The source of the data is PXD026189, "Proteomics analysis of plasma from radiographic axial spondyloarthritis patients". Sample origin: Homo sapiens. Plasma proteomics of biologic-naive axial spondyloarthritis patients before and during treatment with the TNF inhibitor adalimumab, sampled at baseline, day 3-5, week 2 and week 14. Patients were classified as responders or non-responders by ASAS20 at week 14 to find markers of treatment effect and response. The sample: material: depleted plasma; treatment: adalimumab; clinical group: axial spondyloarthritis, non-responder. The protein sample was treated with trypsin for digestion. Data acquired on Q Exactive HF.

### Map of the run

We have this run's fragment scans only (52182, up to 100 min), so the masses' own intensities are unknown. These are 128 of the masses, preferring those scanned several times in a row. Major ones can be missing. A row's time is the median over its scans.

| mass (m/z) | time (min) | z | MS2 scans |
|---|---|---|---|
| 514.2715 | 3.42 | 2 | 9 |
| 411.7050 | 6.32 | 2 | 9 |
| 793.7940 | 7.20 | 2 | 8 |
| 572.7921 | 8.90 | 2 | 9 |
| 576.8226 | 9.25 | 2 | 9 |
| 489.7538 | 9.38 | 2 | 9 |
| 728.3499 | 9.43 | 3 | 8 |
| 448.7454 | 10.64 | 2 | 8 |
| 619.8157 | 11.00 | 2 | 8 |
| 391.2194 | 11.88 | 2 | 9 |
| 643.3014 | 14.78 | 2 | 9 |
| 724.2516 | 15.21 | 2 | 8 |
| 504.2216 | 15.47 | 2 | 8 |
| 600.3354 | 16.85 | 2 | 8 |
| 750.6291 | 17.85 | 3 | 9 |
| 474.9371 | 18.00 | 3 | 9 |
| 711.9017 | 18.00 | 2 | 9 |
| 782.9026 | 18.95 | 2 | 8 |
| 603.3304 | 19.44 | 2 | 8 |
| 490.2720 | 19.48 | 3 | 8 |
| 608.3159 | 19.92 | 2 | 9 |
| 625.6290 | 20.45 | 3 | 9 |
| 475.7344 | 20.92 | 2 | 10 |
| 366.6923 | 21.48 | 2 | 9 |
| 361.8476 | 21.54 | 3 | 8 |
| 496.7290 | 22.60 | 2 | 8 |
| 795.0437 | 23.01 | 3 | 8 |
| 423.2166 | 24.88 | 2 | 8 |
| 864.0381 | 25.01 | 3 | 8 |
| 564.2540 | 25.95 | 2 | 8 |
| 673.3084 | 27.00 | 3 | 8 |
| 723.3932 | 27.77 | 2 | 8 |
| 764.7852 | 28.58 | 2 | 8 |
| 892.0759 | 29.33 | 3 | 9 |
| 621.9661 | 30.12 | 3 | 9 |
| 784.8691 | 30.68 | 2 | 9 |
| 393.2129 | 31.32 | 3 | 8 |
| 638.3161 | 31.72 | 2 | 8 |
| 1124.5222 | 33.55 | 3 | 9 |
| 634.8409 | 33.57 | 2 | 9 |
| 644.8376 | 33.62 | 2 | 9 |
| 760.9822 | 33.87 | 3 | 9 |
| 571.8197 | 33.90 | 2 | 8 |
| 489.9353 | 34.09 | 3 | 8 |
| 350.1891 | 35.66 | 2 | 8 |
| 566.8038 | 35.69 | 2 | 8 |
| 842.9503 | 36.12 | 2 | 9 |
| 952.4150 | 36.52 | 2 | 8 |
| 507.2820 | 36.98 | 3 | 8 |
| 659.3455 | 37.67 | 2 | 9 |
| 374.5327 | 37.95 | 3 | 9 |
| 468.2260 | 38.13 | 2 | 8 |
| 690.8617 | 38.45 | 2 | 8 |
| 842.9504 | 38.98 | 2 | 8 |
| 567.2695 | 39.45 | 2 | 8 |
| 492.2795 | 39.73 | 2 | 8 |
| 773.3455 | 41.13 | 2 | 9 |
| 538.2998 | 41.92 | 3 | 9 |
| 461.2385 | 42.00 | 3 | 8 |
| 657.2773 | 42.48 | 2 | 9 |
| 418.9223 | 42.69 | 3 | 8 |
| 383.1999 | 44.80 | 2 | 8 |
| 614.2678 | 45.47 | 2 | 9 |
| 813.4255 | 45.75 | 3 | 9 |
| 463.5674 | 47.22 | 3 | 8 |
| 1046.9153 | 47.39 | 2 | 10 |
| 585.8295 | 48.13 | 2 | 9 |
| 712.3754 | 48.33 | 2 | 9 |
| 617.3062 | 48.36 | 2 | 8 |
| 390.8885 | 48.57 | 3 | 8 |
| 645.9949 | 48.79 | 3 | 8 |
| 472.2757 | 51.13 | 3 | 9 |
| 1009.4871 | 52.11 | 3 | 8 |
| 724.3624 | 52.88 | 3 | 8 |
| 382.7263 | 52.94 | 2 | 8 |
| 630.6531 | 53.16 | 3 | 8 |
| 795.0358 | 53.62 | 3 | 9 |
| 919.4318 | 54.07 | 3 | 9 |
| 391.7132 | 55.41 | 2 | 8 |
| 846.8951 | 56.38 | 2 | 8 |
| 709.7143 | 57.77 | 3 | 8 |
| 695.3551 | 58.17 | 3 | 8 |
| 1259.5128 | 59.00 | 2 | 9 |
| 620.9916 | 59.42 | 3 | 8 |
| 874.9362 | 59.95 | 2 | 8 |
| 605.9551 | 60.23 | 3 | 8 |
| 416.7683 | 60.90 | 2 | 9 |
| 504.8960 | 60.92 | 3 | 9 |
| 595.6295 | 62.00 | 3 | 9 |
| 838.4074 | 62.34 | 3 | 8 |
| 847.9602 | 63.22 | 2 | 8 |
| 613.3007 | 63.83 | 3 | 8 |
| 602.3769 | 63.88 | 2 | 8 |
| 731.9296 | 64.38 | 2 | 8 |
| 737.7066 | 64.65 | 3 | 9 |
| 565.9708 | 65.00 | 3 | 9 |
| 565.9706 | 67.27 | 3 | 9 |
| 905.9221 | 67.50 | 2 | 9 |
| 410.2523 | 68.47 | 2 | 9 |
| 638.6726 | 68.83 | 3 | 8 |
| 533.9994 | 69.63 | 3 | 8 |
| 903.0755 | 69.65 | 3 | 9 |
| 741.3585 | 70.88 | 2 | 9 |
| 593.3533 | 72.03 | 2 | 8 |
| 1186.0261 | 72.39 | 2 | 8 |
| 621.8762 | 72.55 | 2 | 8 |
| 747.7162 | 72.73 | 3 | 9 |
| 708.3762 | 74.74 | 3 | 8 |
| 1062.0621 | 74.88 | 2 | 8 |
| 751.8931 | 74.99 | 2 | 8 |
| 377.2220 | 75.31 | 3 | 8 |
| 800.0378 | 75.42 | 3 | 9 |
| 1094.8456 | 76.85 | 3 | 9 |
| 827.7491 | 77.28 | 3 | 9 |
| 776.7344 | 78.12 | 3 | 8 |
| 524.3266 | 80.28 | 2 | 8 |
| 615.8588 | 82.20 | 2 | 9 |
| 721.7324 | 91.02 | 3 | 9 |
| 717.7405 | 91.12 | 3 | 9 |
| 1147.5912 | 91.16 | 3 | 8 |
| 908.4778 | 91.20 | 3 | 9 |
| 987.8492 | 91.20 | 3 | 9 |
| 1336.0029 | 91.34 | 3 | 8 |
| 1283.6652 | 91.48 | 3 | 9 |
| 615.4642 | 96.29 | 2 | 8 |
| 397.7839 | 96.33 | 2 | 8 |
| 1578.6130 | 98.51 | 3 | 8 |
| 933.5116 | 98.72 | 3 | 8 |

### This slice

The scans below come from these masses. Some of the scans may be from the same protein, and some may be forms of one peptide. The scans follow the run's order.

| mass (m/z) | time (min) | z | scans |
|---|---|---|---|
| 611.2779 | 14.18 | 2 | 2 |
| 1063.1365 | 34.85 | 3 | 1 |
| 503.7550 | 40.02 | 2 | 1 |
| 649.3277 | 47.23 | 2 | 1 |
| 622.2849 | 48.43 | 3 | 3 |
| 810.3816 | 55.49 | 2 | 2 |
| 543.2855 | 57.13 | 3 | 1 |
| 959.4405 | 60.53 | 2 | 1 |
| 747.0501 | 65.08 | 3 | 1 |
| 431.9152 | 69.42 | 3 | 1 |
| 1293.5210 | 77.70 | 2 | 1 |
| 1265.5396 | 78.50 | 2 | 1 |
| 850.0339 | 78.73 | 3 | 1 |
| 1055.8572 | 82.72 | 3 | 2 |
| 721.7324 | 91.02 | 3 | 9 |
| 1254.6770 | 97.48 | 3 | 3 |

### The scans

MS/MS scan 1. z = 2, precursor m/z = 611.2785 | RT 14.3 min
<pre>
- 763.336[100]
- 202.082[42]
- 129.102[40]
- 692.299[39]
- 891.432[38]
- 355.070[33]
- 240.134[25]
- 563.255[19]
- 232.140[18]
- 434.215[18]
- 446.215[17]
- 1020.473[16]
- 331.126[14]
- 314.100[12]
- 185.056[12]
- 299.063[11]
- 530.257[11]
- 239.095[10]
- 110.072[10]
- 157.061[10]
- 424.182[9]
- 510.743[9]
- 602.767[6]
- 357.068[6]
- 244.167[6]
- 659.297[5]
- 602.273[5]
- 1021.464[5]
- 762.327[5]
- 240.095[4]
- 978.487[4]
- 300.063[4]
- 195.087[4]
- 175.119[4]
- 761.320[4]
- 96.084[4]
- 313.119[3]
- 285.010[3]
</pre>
Assigned peaks: 175.119 -> y1; 232.140 -> y2; 434.215 -> y3; 563.255 -> y4; 692.299 -> y5; 763.336 -> y6; 891.432 -> y7; 446.215 -> y7++; 1020.473 -> y8; 510.743 -> y8++; 202.082 -> b2; 331.126 -> b3; 530.257 -> b5; 659.297 -> b6; 185.056 -> b2-NH3; 313.119 -> b3-H2O; 314.100 -> b3-NH3; 602.273 -> parent-H2O++; 602.767 -> parent-NH3++
Candidate: SNEKAEEW(ox)GR
How sure: fairly high, 90%
Protein: Serum amyloid A-4 protein (SAA4, P35542)

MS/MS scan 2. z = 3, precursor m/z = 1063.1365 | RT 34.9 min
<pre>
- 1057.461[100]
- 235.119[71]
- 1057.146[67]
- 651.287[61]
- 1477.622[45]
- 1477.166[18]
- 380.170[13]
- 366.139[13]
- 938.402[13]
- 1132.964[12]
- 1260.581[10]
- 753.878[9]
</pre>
Assigned peaks: nothing assigned
Candidate: none found

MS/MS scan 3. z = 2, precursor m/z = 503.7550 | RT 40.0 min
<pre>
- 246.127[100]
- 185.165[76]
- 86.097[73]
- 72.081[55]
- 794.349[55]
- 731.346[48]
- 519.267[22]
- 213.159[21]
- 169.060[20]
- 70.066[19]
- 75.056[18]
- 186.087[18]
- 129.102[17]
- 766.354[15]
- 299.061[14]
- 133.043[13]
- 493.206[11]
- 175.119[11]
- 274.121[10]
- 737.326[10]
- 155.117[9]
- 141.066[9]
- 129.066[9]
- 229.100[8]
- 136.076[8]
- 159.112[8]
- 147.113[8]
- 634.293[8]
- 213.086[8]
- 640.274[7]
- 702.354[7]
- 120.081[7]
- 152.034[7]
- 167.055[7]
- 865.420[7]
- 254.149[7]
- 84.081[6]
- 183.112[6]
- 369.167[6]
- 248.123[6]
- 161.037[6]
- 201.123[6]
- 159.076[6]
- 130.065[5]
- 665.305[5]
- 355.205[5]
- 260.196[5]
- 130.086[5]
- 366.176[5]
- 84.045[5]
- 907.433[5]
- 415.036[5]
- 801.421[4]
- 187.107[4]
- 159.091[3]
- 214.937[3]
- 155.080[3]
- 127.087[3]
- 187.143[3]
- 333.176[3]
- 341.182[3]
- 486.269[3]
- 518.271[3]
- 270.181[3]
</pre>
Assigned peaks: 147.113 -> y1; 333.176 -> y3; 493.206 -> y4; 640.274 -> y5; 737.326 -> y6; 369.167 -> y6++; 794.349 -> y7; 907.433 -> y8; 213.159 -> b2; 270.181 -> b3; 731.346 -> b7; 129.102 -> y1-H2O; 130.086 -> y1-NH3; 185.165 -> a2; 127.087 -> internal GP-CO; 155.080 -> internal GP; 70.066 -> imm P; 72.081 -> imm V; 84.045 -> imm E-H2O; 84.081 -> imm K-NH3; 86.097 -> imm L/I; 120.081 -> imm F; 133.043 -> imm C(cam)
Candidate: VLGPFC(cam)GEK
How sure: high, 99%
Protein: Mannan-binding lectin serine protease 1 (MASP1, P48740)
Apparently also in the isolation window: GQGTLSVVTM(ox)YHAK, 3+, precursor 503.26. Ions: 186.087 -> b2; 355.205 -> y3; 518.271 -> y4; 665.305 -> y5; 766.354 -> y6; 865.420 -> y7

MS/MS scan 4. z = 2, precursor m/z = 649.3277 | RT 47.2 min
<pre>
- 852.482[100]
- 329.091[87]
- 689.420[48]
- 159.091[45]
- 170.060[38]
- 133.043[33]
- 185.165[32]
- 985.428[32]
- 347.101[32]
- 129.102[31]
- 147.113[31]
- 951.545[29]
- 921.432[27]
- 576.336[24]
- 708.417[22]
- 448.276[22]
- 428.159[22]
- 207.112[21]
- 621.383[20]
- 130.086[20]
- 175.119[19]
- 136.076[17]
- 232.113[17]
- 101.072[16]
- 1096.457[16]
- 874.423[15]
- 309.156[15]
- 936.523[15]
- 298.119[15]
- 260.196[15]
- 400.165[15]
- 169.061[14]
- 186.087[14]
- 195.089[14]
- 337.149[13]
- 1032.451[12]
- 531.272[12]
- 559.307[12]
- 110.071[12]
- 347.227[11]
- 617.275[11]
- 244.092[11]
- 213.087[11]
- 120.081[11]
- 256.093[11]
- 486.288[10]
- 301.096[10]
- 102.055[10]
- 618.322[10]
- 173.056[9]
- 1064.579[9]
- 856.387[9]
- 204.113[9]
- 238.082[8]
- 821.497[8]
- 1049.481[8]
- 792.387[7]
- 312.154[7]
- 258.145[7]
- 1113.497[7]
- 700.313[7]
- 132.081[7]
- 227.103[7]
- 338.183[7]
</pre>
Assigned peaks: 147.113 -> y1; 260.196 -> y2; 347.227 -> y3; 448.276 -> y4; 576.336 -> y5; 689.420 -> y6; 852.482 -> y7; 951.545 -> y8; 347.101 -> b3; 129.102 -> y1-H2O; 130.086 -> y1-NH3; 559.307 -> y5-NH3; 169.061 -> b2-H2O; 329.091 -> b3-H2O; 428.159 -> b4-H2O; 102.055 -> a1; 101.072 -> imm Q; 133.043 -> imm C(cam); 136.076 -> imm Y
Candidate: EGC(cam)VYLQTSLK
How sure: high, 99%
Protein: Alpha-2-macroglobulin (A2M, P01023)

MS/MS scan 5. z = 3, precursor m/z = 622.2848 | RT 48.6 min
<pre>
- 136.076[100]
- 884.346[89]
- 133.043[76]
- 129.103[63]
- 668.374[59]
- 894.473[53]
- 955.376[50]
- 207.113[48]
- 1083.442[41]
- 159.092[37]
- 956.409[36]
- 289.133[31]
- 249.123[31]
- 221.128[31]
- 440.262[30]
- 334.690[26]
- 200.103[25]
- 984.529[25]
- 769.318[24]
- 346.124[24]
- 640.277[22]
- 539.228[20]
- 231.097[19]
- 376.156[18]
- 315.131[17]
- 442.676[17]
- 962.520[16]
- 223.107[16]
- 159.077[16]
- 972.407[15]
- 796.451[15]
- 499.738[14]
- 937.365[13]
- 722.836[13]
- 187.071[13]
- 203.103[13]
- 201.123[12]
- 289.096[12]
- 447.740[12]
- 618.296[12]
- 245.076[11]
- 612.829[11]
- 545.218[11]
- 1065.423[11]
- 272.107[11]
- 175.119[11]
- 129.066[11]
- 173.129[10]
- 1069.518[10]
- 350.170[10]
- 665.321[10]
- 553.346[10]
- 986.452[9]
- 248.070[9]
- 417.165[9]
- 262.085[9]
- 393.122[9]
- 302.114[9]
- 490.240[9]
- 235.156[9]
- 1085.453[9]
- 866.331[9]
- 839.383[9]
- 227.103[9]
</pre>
Assigned peaks: 175.119 -> y1; 490.240 -> y4; 618.296 -> y5; 1069.518 -> y9; 665.321 -> y11++; 722.836 -> y12++; 207.113 -> a2; 136.076 -> imm Y; 159.092 -> imm W
Candidate: AYWDIM(ox)ISNHQNSNR
How sure: fairly high, 90%
Protein: Serum amyloid A-4 protein (SAA4, P35542)

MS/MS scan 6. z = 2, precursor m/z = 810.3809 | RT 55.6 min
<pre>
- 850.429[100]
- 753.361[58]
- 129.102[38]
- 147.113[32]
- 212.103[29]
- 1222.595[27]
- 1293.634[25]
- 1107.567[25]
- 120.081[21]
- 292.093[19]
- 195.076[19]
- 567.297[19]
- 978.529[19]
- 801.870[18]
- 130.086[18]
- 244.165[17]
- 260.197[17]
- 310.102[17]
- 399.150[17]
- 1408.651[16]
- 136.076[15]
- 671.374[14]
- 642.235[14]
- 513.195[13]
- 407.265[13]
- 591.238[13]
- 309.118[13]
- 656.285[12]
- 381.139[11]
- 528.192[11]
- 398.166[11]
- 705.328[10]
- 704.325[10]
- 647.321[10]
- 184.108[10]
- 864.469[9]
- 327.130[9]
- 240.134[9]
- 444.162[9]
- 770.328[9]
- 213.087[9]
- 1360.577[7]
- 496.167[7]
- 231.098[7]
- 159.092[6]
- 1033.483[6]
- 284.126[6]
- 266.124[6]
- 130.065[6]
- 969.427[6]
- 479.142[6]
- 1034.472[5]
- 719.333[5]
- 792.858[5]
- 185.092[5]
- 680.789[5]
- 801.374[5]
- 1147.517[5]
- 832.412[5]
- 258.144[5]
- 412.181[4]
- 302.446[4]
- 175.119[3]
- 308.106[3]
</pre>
Assigned peaks: 147.113 -> y1; 260.197 -> y2; 407.265 -> y3; 567.297 -> y4; 850.429 -> y6; 978.529 -> y7; 1107.567 -> y8; 1222.595 -> y9; 1293.634 -> y10; 647.321 -> y10++; 1408.651 -> y11; 212.103 -> b2; 327.130 -> b3; 398.166 -> b4; 513.195 -> b5; 642.235 -> b6; 770.328 -> b7; 1360.577 -> b11; 680.789 -> b11++; 129.102 -> y1-H2O; 130.086 -> y1-NH3; 195.076 -> b2-NH3; 309.118 -> b3-H2O; 310.102 -> b3-NH3; 381.139 -> b4-NH3; 496.167 -> b5-NH3; 184.108 -> a2; 801.374 -> parent-H2O++; 801.870 -> parent-NH3++; 185.092 -> internal PD-CO; 213.087 -> internal PD; 240.134 -> internal EK-H2O; 258.144 -> internal EK; 284.126 -> internal PDA; 308.106 -> internal C(cam)F; 399.150 -> internal PDAD; 528.192 -> internal PDADE; 591.238 -> internal PWC(cam)F; 656.285 -> internal PDADEK; 704.325 -> internal PWC(cam)FI; 120.081 -> imm F; 159.092 -> imm W
Candidate: NPDADEKPWC(cam)FIK
How sure: high, 99%
Protein: Factor VII-activating protease (HABP2, Q14520)

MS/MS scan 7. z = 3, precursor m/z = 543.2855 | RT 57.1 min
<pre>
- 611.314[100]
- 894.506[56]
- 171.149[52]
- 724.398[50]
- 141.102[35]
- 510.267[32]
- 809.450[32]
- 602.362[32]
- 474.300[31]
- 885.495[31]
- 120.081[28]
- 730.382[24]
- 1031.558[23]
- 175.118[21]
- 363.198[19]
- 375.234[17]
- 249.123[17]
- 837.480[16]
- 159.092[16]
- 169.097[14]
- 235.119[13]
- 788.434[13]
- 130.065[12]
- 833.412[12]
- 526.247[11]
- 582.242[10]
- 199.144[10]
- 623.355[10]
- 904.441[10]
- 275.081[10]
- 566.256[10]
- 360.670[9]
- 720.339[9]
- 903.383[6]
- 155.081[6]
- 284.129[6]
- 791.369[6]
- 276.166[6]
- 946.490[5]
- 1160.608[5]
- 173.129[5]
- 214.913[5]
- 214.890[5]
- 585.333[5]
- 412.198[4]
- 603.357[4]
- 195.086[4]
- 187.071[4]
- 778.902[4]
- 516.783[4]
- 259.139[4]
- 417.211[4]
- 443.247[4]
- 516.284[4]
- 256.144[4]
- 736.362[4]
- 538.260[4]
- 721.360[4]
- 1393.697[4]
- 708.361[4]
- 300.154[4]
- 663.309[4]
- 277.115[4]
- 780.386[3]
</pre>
Assigned peaks: 175.118 -> y1; 276.166 -> y2; 363.198 -> y3; 510.267 -> y4; 611.314 -> y5; 724.398 -> y6; 837.480 -> y7; 894.506 -> y8; 1031.558 -> y9; 516.284 -> y9++; 1160.608 -> y10; 730.382 -> y13++; 778.902 -> y14++; 169.097 -> b2; 791.369 -> b8; 904.441 -> b9; 259.139 -> y2-NH3; 141.102 -> a2; 155.081 -> internal PG; 187.071 -> internal GE; 195.086 -> internal HG; 249.123 -> internal TF; 300.154 -> internal GEL; 526.247 -> internal PGELE; 663.309 -> internal PGELEH; 120.081 -> imm F; 516.783 -> y9++ 13C
Candidate: APGELEHGLITFSTR
How sure: high, 99%
Protein: Mannan-binding lectin serine protease 1 (MASP1, P48740)

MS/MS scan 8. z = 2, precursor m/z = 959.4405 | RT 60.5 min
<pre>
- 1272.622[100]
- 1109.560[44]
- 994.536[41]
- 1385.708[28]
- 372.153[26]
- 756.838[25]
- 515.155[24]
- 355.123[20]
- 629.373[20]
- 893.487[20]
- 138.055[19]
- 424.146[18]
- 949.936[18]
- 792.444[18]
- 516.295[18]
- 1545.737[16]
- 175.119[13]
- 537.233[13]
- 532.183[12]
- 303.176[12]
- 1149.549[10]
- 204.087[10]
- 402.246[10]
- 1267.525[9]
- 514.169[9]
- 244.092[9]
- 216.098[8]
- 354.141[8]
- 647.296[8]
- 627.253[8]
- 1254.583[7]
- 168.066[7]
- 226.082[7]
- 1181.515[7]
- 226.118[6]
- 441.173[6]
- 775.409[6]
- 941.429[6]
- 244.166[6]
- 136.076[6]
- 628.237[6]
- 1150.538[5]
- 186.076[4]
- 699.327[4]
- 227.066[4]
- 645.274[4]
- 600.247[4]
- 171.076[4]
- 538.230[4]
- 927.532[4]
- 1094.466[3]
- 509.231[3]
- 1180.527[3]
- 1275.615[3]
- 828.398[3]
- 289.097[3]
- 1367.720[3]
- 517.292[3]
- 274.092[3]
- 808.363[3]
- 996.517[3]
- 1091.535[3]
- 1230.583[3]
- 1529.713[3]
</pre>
Assigned peaks: 175.119 -> y1; 303.176 -> y2; 402.246 -> y3; 516.295 -> y4; 629.373 -> y5; 792.444 -> y6; 893.487 -> y7; 994.536 -> y8; 1109.560 -> y9; 1272.622 -> y10; 1385.708 -> y11; 1545.737 -> y12; 244.092 -> b2; 372.153 -> b3; 532.183 -> b4; 645.274 -> b5; 775.409 -> y6-NH3; 828.398 -> y13-H2O++; 226.082 -> b2-H2O; 227.066 -> b2-NH3; 354.141 -> b3-H2O; 355.123 -> b3-NH3; 514.169 -> b4-H2O; 515.155 -> b4-NH3; 627.253 -> b5-H2O; 628.237 -> b5-NH3; 216.098 -> a2; 949.936 -> parent-H2O++; 289.097 -> internal QC(cam); 136.076 -> imm Y
Candidate: QDQC(cam)IYN(deam)TTYLNVQR picked at isotope +1
How sure: fairly high, 90%
Protein: Alpha-1-acid glycoprotein 1 (ORM1, P02763)

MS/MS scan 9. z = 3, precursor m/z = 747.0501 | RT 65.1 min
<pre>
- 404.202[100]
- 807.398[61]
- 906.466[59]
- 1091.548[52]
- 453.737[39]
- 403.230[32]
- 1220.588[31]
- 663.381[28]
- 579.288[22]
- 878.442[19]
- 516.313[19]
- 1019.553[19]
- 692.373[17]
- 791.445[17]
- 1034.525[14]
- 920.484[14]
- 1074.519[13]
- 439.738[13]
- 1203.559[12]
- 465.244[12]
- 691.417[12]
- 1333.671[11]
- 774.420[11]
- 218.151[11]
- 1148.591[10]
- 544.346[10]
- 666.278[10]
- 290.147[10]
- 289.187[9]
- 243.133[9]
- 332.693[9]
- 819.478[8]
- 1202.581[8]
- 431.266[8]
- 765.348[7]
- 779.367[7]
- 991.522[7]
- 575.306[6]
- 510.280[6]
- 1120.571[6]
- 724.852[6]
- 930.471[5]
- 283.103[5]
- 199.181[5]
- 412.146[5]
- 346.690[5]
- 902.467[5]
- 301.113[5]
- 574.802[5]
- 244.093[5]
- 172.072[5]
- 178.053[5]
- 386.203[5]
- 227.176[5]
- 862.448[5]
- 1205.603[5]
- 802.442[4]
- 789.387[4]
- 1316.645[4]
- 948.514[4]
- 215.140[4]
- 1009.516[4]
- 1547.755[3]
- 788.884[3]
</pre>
Assigned peaks: nothing assigned
Candidate: not identified

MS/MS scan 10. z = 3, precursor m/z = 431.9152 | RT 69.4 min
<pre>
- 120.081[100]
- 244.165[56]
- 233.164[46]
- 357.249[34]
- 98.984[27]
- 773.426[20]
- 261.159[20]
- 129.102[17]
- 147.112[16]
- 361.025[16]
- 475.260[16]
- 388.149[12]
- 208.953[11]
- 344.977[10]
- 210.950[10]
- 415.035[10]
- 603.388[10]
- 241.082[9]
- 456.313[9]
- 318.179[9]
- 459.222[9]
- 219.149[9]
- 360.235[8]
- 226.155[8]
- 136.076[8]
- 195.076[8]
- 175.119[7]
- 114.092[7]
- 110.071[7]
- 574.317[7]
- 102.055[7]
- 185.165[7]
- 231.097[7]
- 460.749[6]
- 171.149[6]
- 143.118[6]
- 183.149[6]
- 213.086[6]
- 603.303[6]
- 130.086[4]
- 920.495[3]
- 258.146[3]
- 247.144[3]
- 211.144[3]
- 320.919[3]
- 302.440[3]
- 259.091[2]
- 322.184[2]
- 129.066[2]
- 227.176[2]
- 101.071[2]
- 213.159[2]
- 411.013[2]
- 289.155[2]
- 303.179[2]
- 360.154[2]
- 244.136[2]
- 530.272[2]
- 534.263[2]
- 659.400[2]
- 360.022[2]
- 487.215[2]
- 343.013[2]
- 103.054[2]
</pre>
Assigned peaks: 175.119 -> y1; 360.235 -> y3; 475.260 -> y4; 773.426 -> y7; 920.495 -> y8; 460.749 -> y8++; 261.159 -> b2; 233.164 -> a2; 318.179 -> internal LFG; 101.071 -> imm Q; 120.081 -> imm F
Candidate: FLLFGIQDGKR
How sure: medium, 75%

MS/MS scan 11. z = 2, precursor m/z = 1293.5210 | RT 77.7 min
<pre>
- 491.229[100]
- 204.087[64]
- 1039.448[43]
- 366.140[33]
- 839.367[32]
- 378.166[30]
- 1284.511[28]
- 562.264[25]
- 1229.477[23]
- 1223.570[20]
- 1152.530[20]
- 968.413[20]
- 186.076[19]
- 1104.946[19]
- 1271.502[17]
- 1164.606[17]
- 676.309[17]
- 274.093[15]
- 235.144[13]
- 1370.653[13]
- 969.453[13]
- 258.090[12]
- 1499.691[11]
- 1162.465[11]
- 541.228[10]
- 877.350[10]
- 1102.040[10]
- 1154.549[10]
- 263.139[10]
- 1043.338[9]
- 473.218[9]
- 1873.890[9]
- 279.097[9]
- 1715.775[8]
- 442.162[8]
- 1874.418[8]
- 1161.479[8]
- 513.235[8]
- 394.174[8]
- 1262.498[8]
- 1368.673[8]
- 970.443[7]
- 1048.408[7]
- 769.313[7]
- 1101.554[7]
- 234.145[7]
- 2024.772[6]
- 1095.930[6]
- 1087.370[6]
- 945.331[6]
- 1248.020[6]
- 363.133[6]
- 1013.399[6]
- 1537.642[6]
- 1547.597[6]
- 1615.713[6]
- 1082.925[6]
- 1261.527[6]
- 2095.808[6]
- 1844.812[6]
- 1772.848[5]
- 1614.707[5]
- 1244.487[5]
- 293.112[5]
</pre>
Assigned peaks: nothing assigned
Candidate: no peptide assigned

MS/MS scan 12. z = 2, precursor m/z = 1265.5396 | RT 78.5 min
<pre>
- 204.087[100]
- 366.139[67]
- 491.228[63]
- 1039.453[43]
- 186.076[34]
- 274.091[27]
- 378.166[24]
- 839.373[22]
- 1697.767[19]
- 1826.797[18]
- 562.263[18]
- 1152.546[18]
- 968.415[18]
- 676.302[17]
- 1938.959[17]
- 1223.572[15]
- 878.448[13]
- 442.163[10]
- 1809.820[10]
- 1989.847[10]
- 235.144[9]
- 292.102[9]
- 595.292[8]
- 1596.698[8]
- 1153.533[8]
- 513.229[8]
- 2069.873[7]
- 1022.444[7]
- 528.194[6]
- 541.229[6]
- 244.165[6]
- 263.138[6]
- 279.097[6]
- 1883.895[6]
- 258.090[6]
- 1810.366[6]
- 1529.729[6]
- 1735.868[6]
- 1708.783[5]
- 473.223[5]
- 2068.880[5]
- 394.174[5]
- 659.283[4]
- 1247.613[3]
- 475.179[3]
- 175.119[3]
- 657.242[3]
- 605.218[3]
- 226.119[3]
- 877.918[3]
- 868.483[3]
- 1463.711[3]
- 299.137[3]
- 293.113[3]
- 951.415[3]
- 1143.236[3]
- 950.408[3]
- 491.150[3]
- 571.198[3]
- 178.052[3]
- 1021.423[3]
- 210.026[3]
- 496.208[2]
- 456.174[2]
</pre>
Assigned peaks: 394.174 -> y3; 491.228 -> y4; 562.263 -> y5; 676.302 -> y6; 839.373 -> y7; 968.415 -> y8; 1039.453 -> y9; 1152.546 -> y10; 1223.572 -> y11; 1596.698 -> y14; 1697.767 -> y15; 1826.797 -> y16; 1989.847 -> y17; 263.138 -> b2; 378.166 -> b3; 541.229 -> b4; 473.223 -> y4-H2O; 659.283 -> y6-NH3; 950.408 -> y8-H2O; 235.144 -> a2; 258.090 -> internal PC(cam); 279.097 -> internal YD; 293.113 -> internal YE; 442.163 -> internal YDY; 456.174 -> internal YYE; 475.179 -> internal TD(-h2o)EF; 951.415 -> y8-H2O 13C
Candidate: VYDYYETD(-h2o)EFAIAEYNAPC(cam)SK
How sure: low, 55%
Other possibilities: VYDYYETDE(-h2o)FAIAEYNAPC(cam)SK (very low, 35%)
Protein: Alpha-2-macroglobulin (A2M, P01023)

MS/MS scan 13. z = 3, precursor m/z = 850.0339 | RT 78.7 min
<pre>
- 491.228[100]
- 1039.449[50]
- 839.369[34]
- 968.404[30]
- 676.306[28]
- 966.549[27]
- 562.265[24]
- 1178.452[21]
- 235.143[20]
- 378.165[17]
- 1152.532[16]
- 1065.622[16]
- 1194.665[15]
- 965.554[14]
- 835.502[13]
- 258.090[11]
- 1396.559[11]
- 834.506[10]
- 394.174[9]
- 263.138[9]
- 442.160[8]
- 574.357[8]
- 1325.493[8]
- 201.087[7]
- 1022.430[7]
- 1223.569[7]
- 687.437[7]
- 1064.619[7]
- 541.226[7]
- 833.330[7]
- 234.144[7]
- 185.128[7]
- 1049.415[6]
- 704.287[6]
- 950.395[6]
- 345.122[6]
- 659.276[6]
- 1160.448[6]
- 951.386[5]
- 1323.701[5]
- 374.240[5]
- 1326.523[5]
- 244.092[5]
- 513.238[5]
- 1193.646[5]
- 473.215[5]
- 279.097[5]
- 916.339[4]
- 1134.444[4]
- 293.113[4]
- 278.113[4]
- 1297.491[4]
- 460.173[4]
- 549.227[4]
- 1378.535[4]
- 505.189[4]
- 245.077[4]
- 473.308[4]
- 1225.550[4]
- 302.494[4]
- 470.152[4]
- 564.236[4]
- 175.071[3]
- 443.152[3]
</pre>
Assigned peaks: 234.144 -> y2; 394.174 -> y3; 491.228 -> y4; 562.265 -> y5; 676.306 -> y6; 839.369 -> y7; 968.404 -> y8; 1039.449 -> y9; 1152.532 -> y10; 1223.569 -> y11; 263.138 -> b2; 378.165 -> b3; 541.226 -> b4; 704.287 -> b5; 833.330 -> b6; 1049.415 -> b8; 1178.452 -> b9; 1396.559 -> b11; 473.215 -> y4-H2O; 659.276 -> y6-NH3; 950.395 -> y8-H2O; 951.386 -> y8-NH3; 1022.430 -> y9-NH3; 1160.448 -> b9-H2O; 1378.535 -> b11-H2O; 235.143 -> a2; 185.128 -> internal AI; 201.087 -> internal AE; 245.077 -> internal DE; 258.090 -> internal PC(cam); 278.113 -> internal YN; 279.097 -> internal YD; 293.113 -> internal YE; 345.122 -> internal PC(cam)S; 442.160 -> internal YDY
Candidate: VYDYYETDEFAIAEYNAPC(cam)SK
How sure: high, 99%
Protein: Alpha-2-macroglobulin (A2M, P01023)

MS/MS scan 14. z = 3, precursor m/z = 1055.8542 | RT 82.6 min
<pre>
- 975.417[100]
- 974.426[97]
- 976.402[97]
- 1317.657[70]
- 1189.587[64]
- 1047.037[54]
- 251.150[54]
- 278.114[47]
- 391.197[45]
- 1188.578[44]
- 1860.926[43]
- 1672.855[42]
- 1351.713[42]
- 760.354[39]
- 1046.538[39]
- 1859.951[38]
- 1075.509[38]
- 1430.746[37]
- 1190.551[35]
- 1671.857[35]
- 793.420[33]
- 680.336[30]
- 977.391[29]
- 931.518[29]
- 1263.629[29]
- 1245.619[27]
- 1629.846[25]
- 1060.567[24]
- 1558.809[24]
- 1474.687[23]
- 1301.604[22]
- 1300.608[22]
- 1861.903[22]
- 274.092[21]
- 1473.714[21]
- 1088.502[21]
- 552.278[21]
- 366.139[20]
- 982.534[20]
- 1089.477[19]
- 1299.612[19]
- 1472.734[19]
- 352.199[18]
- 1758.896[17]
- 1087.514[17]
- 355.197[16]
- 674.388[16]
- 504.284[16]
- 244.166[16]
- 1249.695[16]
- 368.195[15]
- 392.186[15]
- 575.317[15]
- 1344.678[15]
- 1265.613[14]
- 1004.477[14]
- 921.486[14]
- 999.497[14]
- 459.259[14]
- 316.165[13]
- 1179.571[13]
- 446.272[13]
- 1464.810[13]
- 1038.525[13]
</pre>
Assigned peaks: 244.166 -> y2; 974.426 -> y8; 1087.514 -> y9; 1188.578 -> y10; 1473.714 -> y13; 278.114 -> b2; 391.197 -> b3; 504.284 -> b4; 1263.629 -> b10; 355.197 -> y3-H2O; 1299.612 -> y11-H2O; 1245.619 -> b10-H2O; 316.165 -> internal PFA; 760.354 -> internal PEKEEF; 1189.587 -> y10 13C; 1300.608 -> y11-H2O 13C; 1301.604 -> y11-H2O 13C2
Candidate: YNILPEKEEFPFALGVQ(deam)TLPQTC(cam)DEPK picked at isotope +1
How sure: fairly high, 85%
Protein: Alpha-2-macroglobulin (A2M, P01023)

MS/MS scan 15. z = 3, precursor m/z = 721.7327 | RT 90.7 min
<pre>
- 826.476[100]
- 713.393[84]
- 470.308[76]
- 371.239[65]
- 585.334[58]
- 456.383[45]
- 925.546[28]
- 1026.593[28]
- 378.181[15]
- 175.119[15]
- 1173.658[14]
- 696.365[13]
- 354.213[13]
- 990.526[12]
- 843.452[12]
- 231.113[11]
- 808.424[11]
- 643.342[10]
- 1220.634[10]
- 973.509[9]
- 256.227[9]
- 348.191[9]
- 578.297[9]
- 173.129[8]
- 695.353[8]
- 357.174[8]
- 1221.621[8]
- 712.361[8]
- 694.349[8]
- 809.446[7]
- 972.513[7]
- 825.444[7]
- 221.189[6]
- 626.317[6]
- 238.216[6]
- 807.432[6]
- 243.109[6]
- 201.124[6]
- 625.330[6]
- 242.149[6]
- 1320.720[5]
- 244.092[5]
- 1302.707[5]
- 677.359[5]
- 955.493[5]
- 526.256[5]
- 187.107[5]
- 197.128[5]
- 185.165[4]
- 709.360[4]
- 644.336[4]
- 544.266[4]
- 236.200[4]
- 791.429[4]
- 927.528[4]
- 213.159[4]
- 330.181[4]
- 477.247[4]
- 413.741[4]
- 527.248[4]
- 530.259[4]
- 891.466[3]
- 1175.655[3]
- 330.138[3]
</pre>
Assigned peaks: 175.119 -> y1; 371.239 -> y3; 470.308 -> y4; 585.334 -> y5; 713.393 -> y6; 826.476 -> y7; 413.741 -> y7++; 925.546 -> y8; 1026.593 -> y9; 1173.658 -> y10; 1320.720 -> y11; 187.107 -> b2; 530.259 -> b5; 643.342 -> b6; 843.452 -> b8; 990.526 -> b9; 354.213 -> y3-NH3; 696.365 -> y6-NH3; 348.191 -> y6-H2O++; 809.446 -> y7-NH3; 1302.707 -> y11-H2O; 625.330 -> b6-H2O; 626.317 -> b6-NH3; 712.361 -> b7-H2O; 825.444 -> b8-H2O; 972.513 -> b9-H2O; 1220.634 -> b11-H2O; 1221.621 -> b11-NH3; 173.129 -> internal LS-CO; 185.165 -> internal VL-CO; 197.128 -> internal VP; 201.124 -> internal LS; 213.159 -> internal VL; 242.149 -> internal LQ; 243.109 -> internal NQ; 244.092 -> internal QD; 330.138 -> internal SNQ; 357.174 -> internal LQD
Candidate: VSNQTLSLFFTVLQDVPVR
How sure: high, 99%
Protein: Alpha-2-macroglobulin (A2M, P01023)

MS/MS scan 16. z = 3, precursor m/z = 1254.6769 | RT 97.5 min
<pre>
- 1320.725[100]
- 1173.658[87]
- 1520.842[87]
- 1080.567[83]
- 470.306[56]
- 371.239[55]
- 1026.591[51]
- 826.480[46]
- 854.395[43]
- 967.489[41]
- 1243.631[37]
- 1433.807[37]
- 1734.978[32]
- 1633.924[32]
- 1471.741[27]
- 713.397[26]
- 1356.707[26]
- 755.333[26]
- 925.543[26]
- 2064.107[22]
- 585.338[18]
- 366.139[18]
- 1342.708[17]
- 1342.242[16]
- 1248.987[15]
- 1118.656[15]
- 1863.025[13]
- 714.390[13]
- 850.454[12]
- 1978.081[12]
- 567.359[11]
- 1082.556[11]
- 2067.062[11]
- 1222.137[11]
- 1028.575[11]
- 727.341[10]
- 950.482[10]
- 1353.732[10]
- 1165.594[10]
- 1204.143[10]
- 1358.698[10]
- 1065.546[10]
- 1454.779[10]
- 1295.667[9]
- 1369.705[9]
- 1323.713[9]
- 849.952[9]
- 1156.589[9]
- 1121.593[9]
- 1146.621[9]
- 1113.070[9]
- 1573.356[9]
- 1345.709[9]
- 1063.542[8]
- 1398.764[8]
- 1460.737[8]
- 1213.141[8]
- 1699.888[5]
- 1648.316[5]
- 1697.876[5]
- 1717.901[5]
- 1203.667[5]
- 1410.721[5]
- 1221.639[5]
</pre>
Compared with scan 15, the neutral mass is about 1598.83 Da heavier. Recurring here: scan 15's y4, y5, y6, y7, y8, y9, y10 and y11.
Assigned peaks: 371.239 -> y3; 470.306 -> y4; 585.338 -> y5; 713.397 -> y6; 826.480 -> y7; 925.543 -> y8; 1026.591 -> y9; 1173.658 -> y10; 1320.725 -> y11; 1433.807 -> y12; 1520.842 -> y13; 1633.924 -> y14; 1734.978 -> y15; 1863.025 -> y16; 2064.107 -> y18; 1203.667 -> y21++; 755.333 -> b7; 854.395 -> b8; 967.489 -> b9; 1080.567 -> b10; 1243.631 -> b11; 1356.707 -> b12; 1471.741 -> b13; 849.952 -> b15++; 950.482 -> b17++; 1121.593 -> b20++; 1221.639 -> b22++; 1063.542 -> b10-NH3; 1113.070 -> b20-NH3++; 1156.589 -> b21-NH3++; 1213.141 -> b22-NH3++; 1410.721 -> b25-NH3++; 1248.987 -> parent-NH3+++; 850.454 -> b15++ 13C; 1222.137 -> b22++ 13C
Candidate: TEVSSNHVLIYLDKVSNQTLSLFFTVLQDVPVR
How sure: high, 99%
Protein: Alpha-2-macroglobulin (A2M, P01023)

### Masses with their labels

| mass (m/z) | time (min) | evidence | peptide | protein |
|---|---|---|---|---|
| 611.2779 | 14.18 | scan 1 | SNEKAEEW(ox)GR | SAA4 |
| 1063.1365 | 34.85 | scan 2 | no label | - |
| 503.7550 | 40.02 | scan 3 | VLGPFC(cam)GEK | MASP1 |
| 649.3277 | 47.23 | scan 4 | EGC(cam)VYLQTSLK | A2M |
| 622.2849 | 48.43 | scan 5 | AYWDIM(ox)ISNHQNSNR | SAA4 |
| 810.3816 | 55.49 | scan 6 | NPDADEKPWC(cam)FIK | HABP2 |
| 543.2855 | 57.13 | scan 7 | APGELEHGLITFSTR | MASP1 |
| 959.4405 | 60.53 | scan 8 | QDQC(cam)IYN(deam)TTYLNVQR picked at isotope +1 | ORM1 |
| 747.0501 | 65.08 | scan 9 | no label | - |
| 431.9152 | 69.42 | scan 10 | FLLFGIQDGKR (uncertain) | - |
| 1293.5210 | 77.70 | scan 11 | no label | - |
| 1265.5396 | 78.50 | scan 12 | VYDYYETD(-h2o)EFAIAEYNAPC(cam)SK (site uncertain) | A2M |
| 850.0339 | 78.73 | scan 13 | VYDYYETDEFAIAEYNAPC(cam)SK | A2M |
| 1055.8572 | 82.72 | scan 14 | YNILPEKEEFPFALGVQ(deam)TLPQTC(cam)DEPK picked at isotope +1 | A2M |
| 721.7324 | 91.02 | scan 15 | VSNQTLSLFFTVLQDVPVR | A2M |
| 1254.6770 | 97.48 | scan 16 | TEVSSNHVLIYLDKVSNQTLSLFFTVLQDVPVR | A2M |

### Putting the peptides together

- Scans 1 and 5: 2 peptides of Serum amyloid A-4 protein (SAA4, P35542). These scans cover residues 38-52 and 104-113 of its 130 residues.
- Scans 3 and 7: 2 peptides of Mannan-binding lectin serine protease 1 (MASP1, P48740). These scans cover residues 255-263 and 369-383 of its 699 residues.
- Scans 4, 12, 13, 14, 15 and 16: 5 peptides of Alpha-2-macroglobulin (A2M, P01023). These scans cover residues 1319-1356, 1408-1440 and 1449-1469 of its 1474 residues.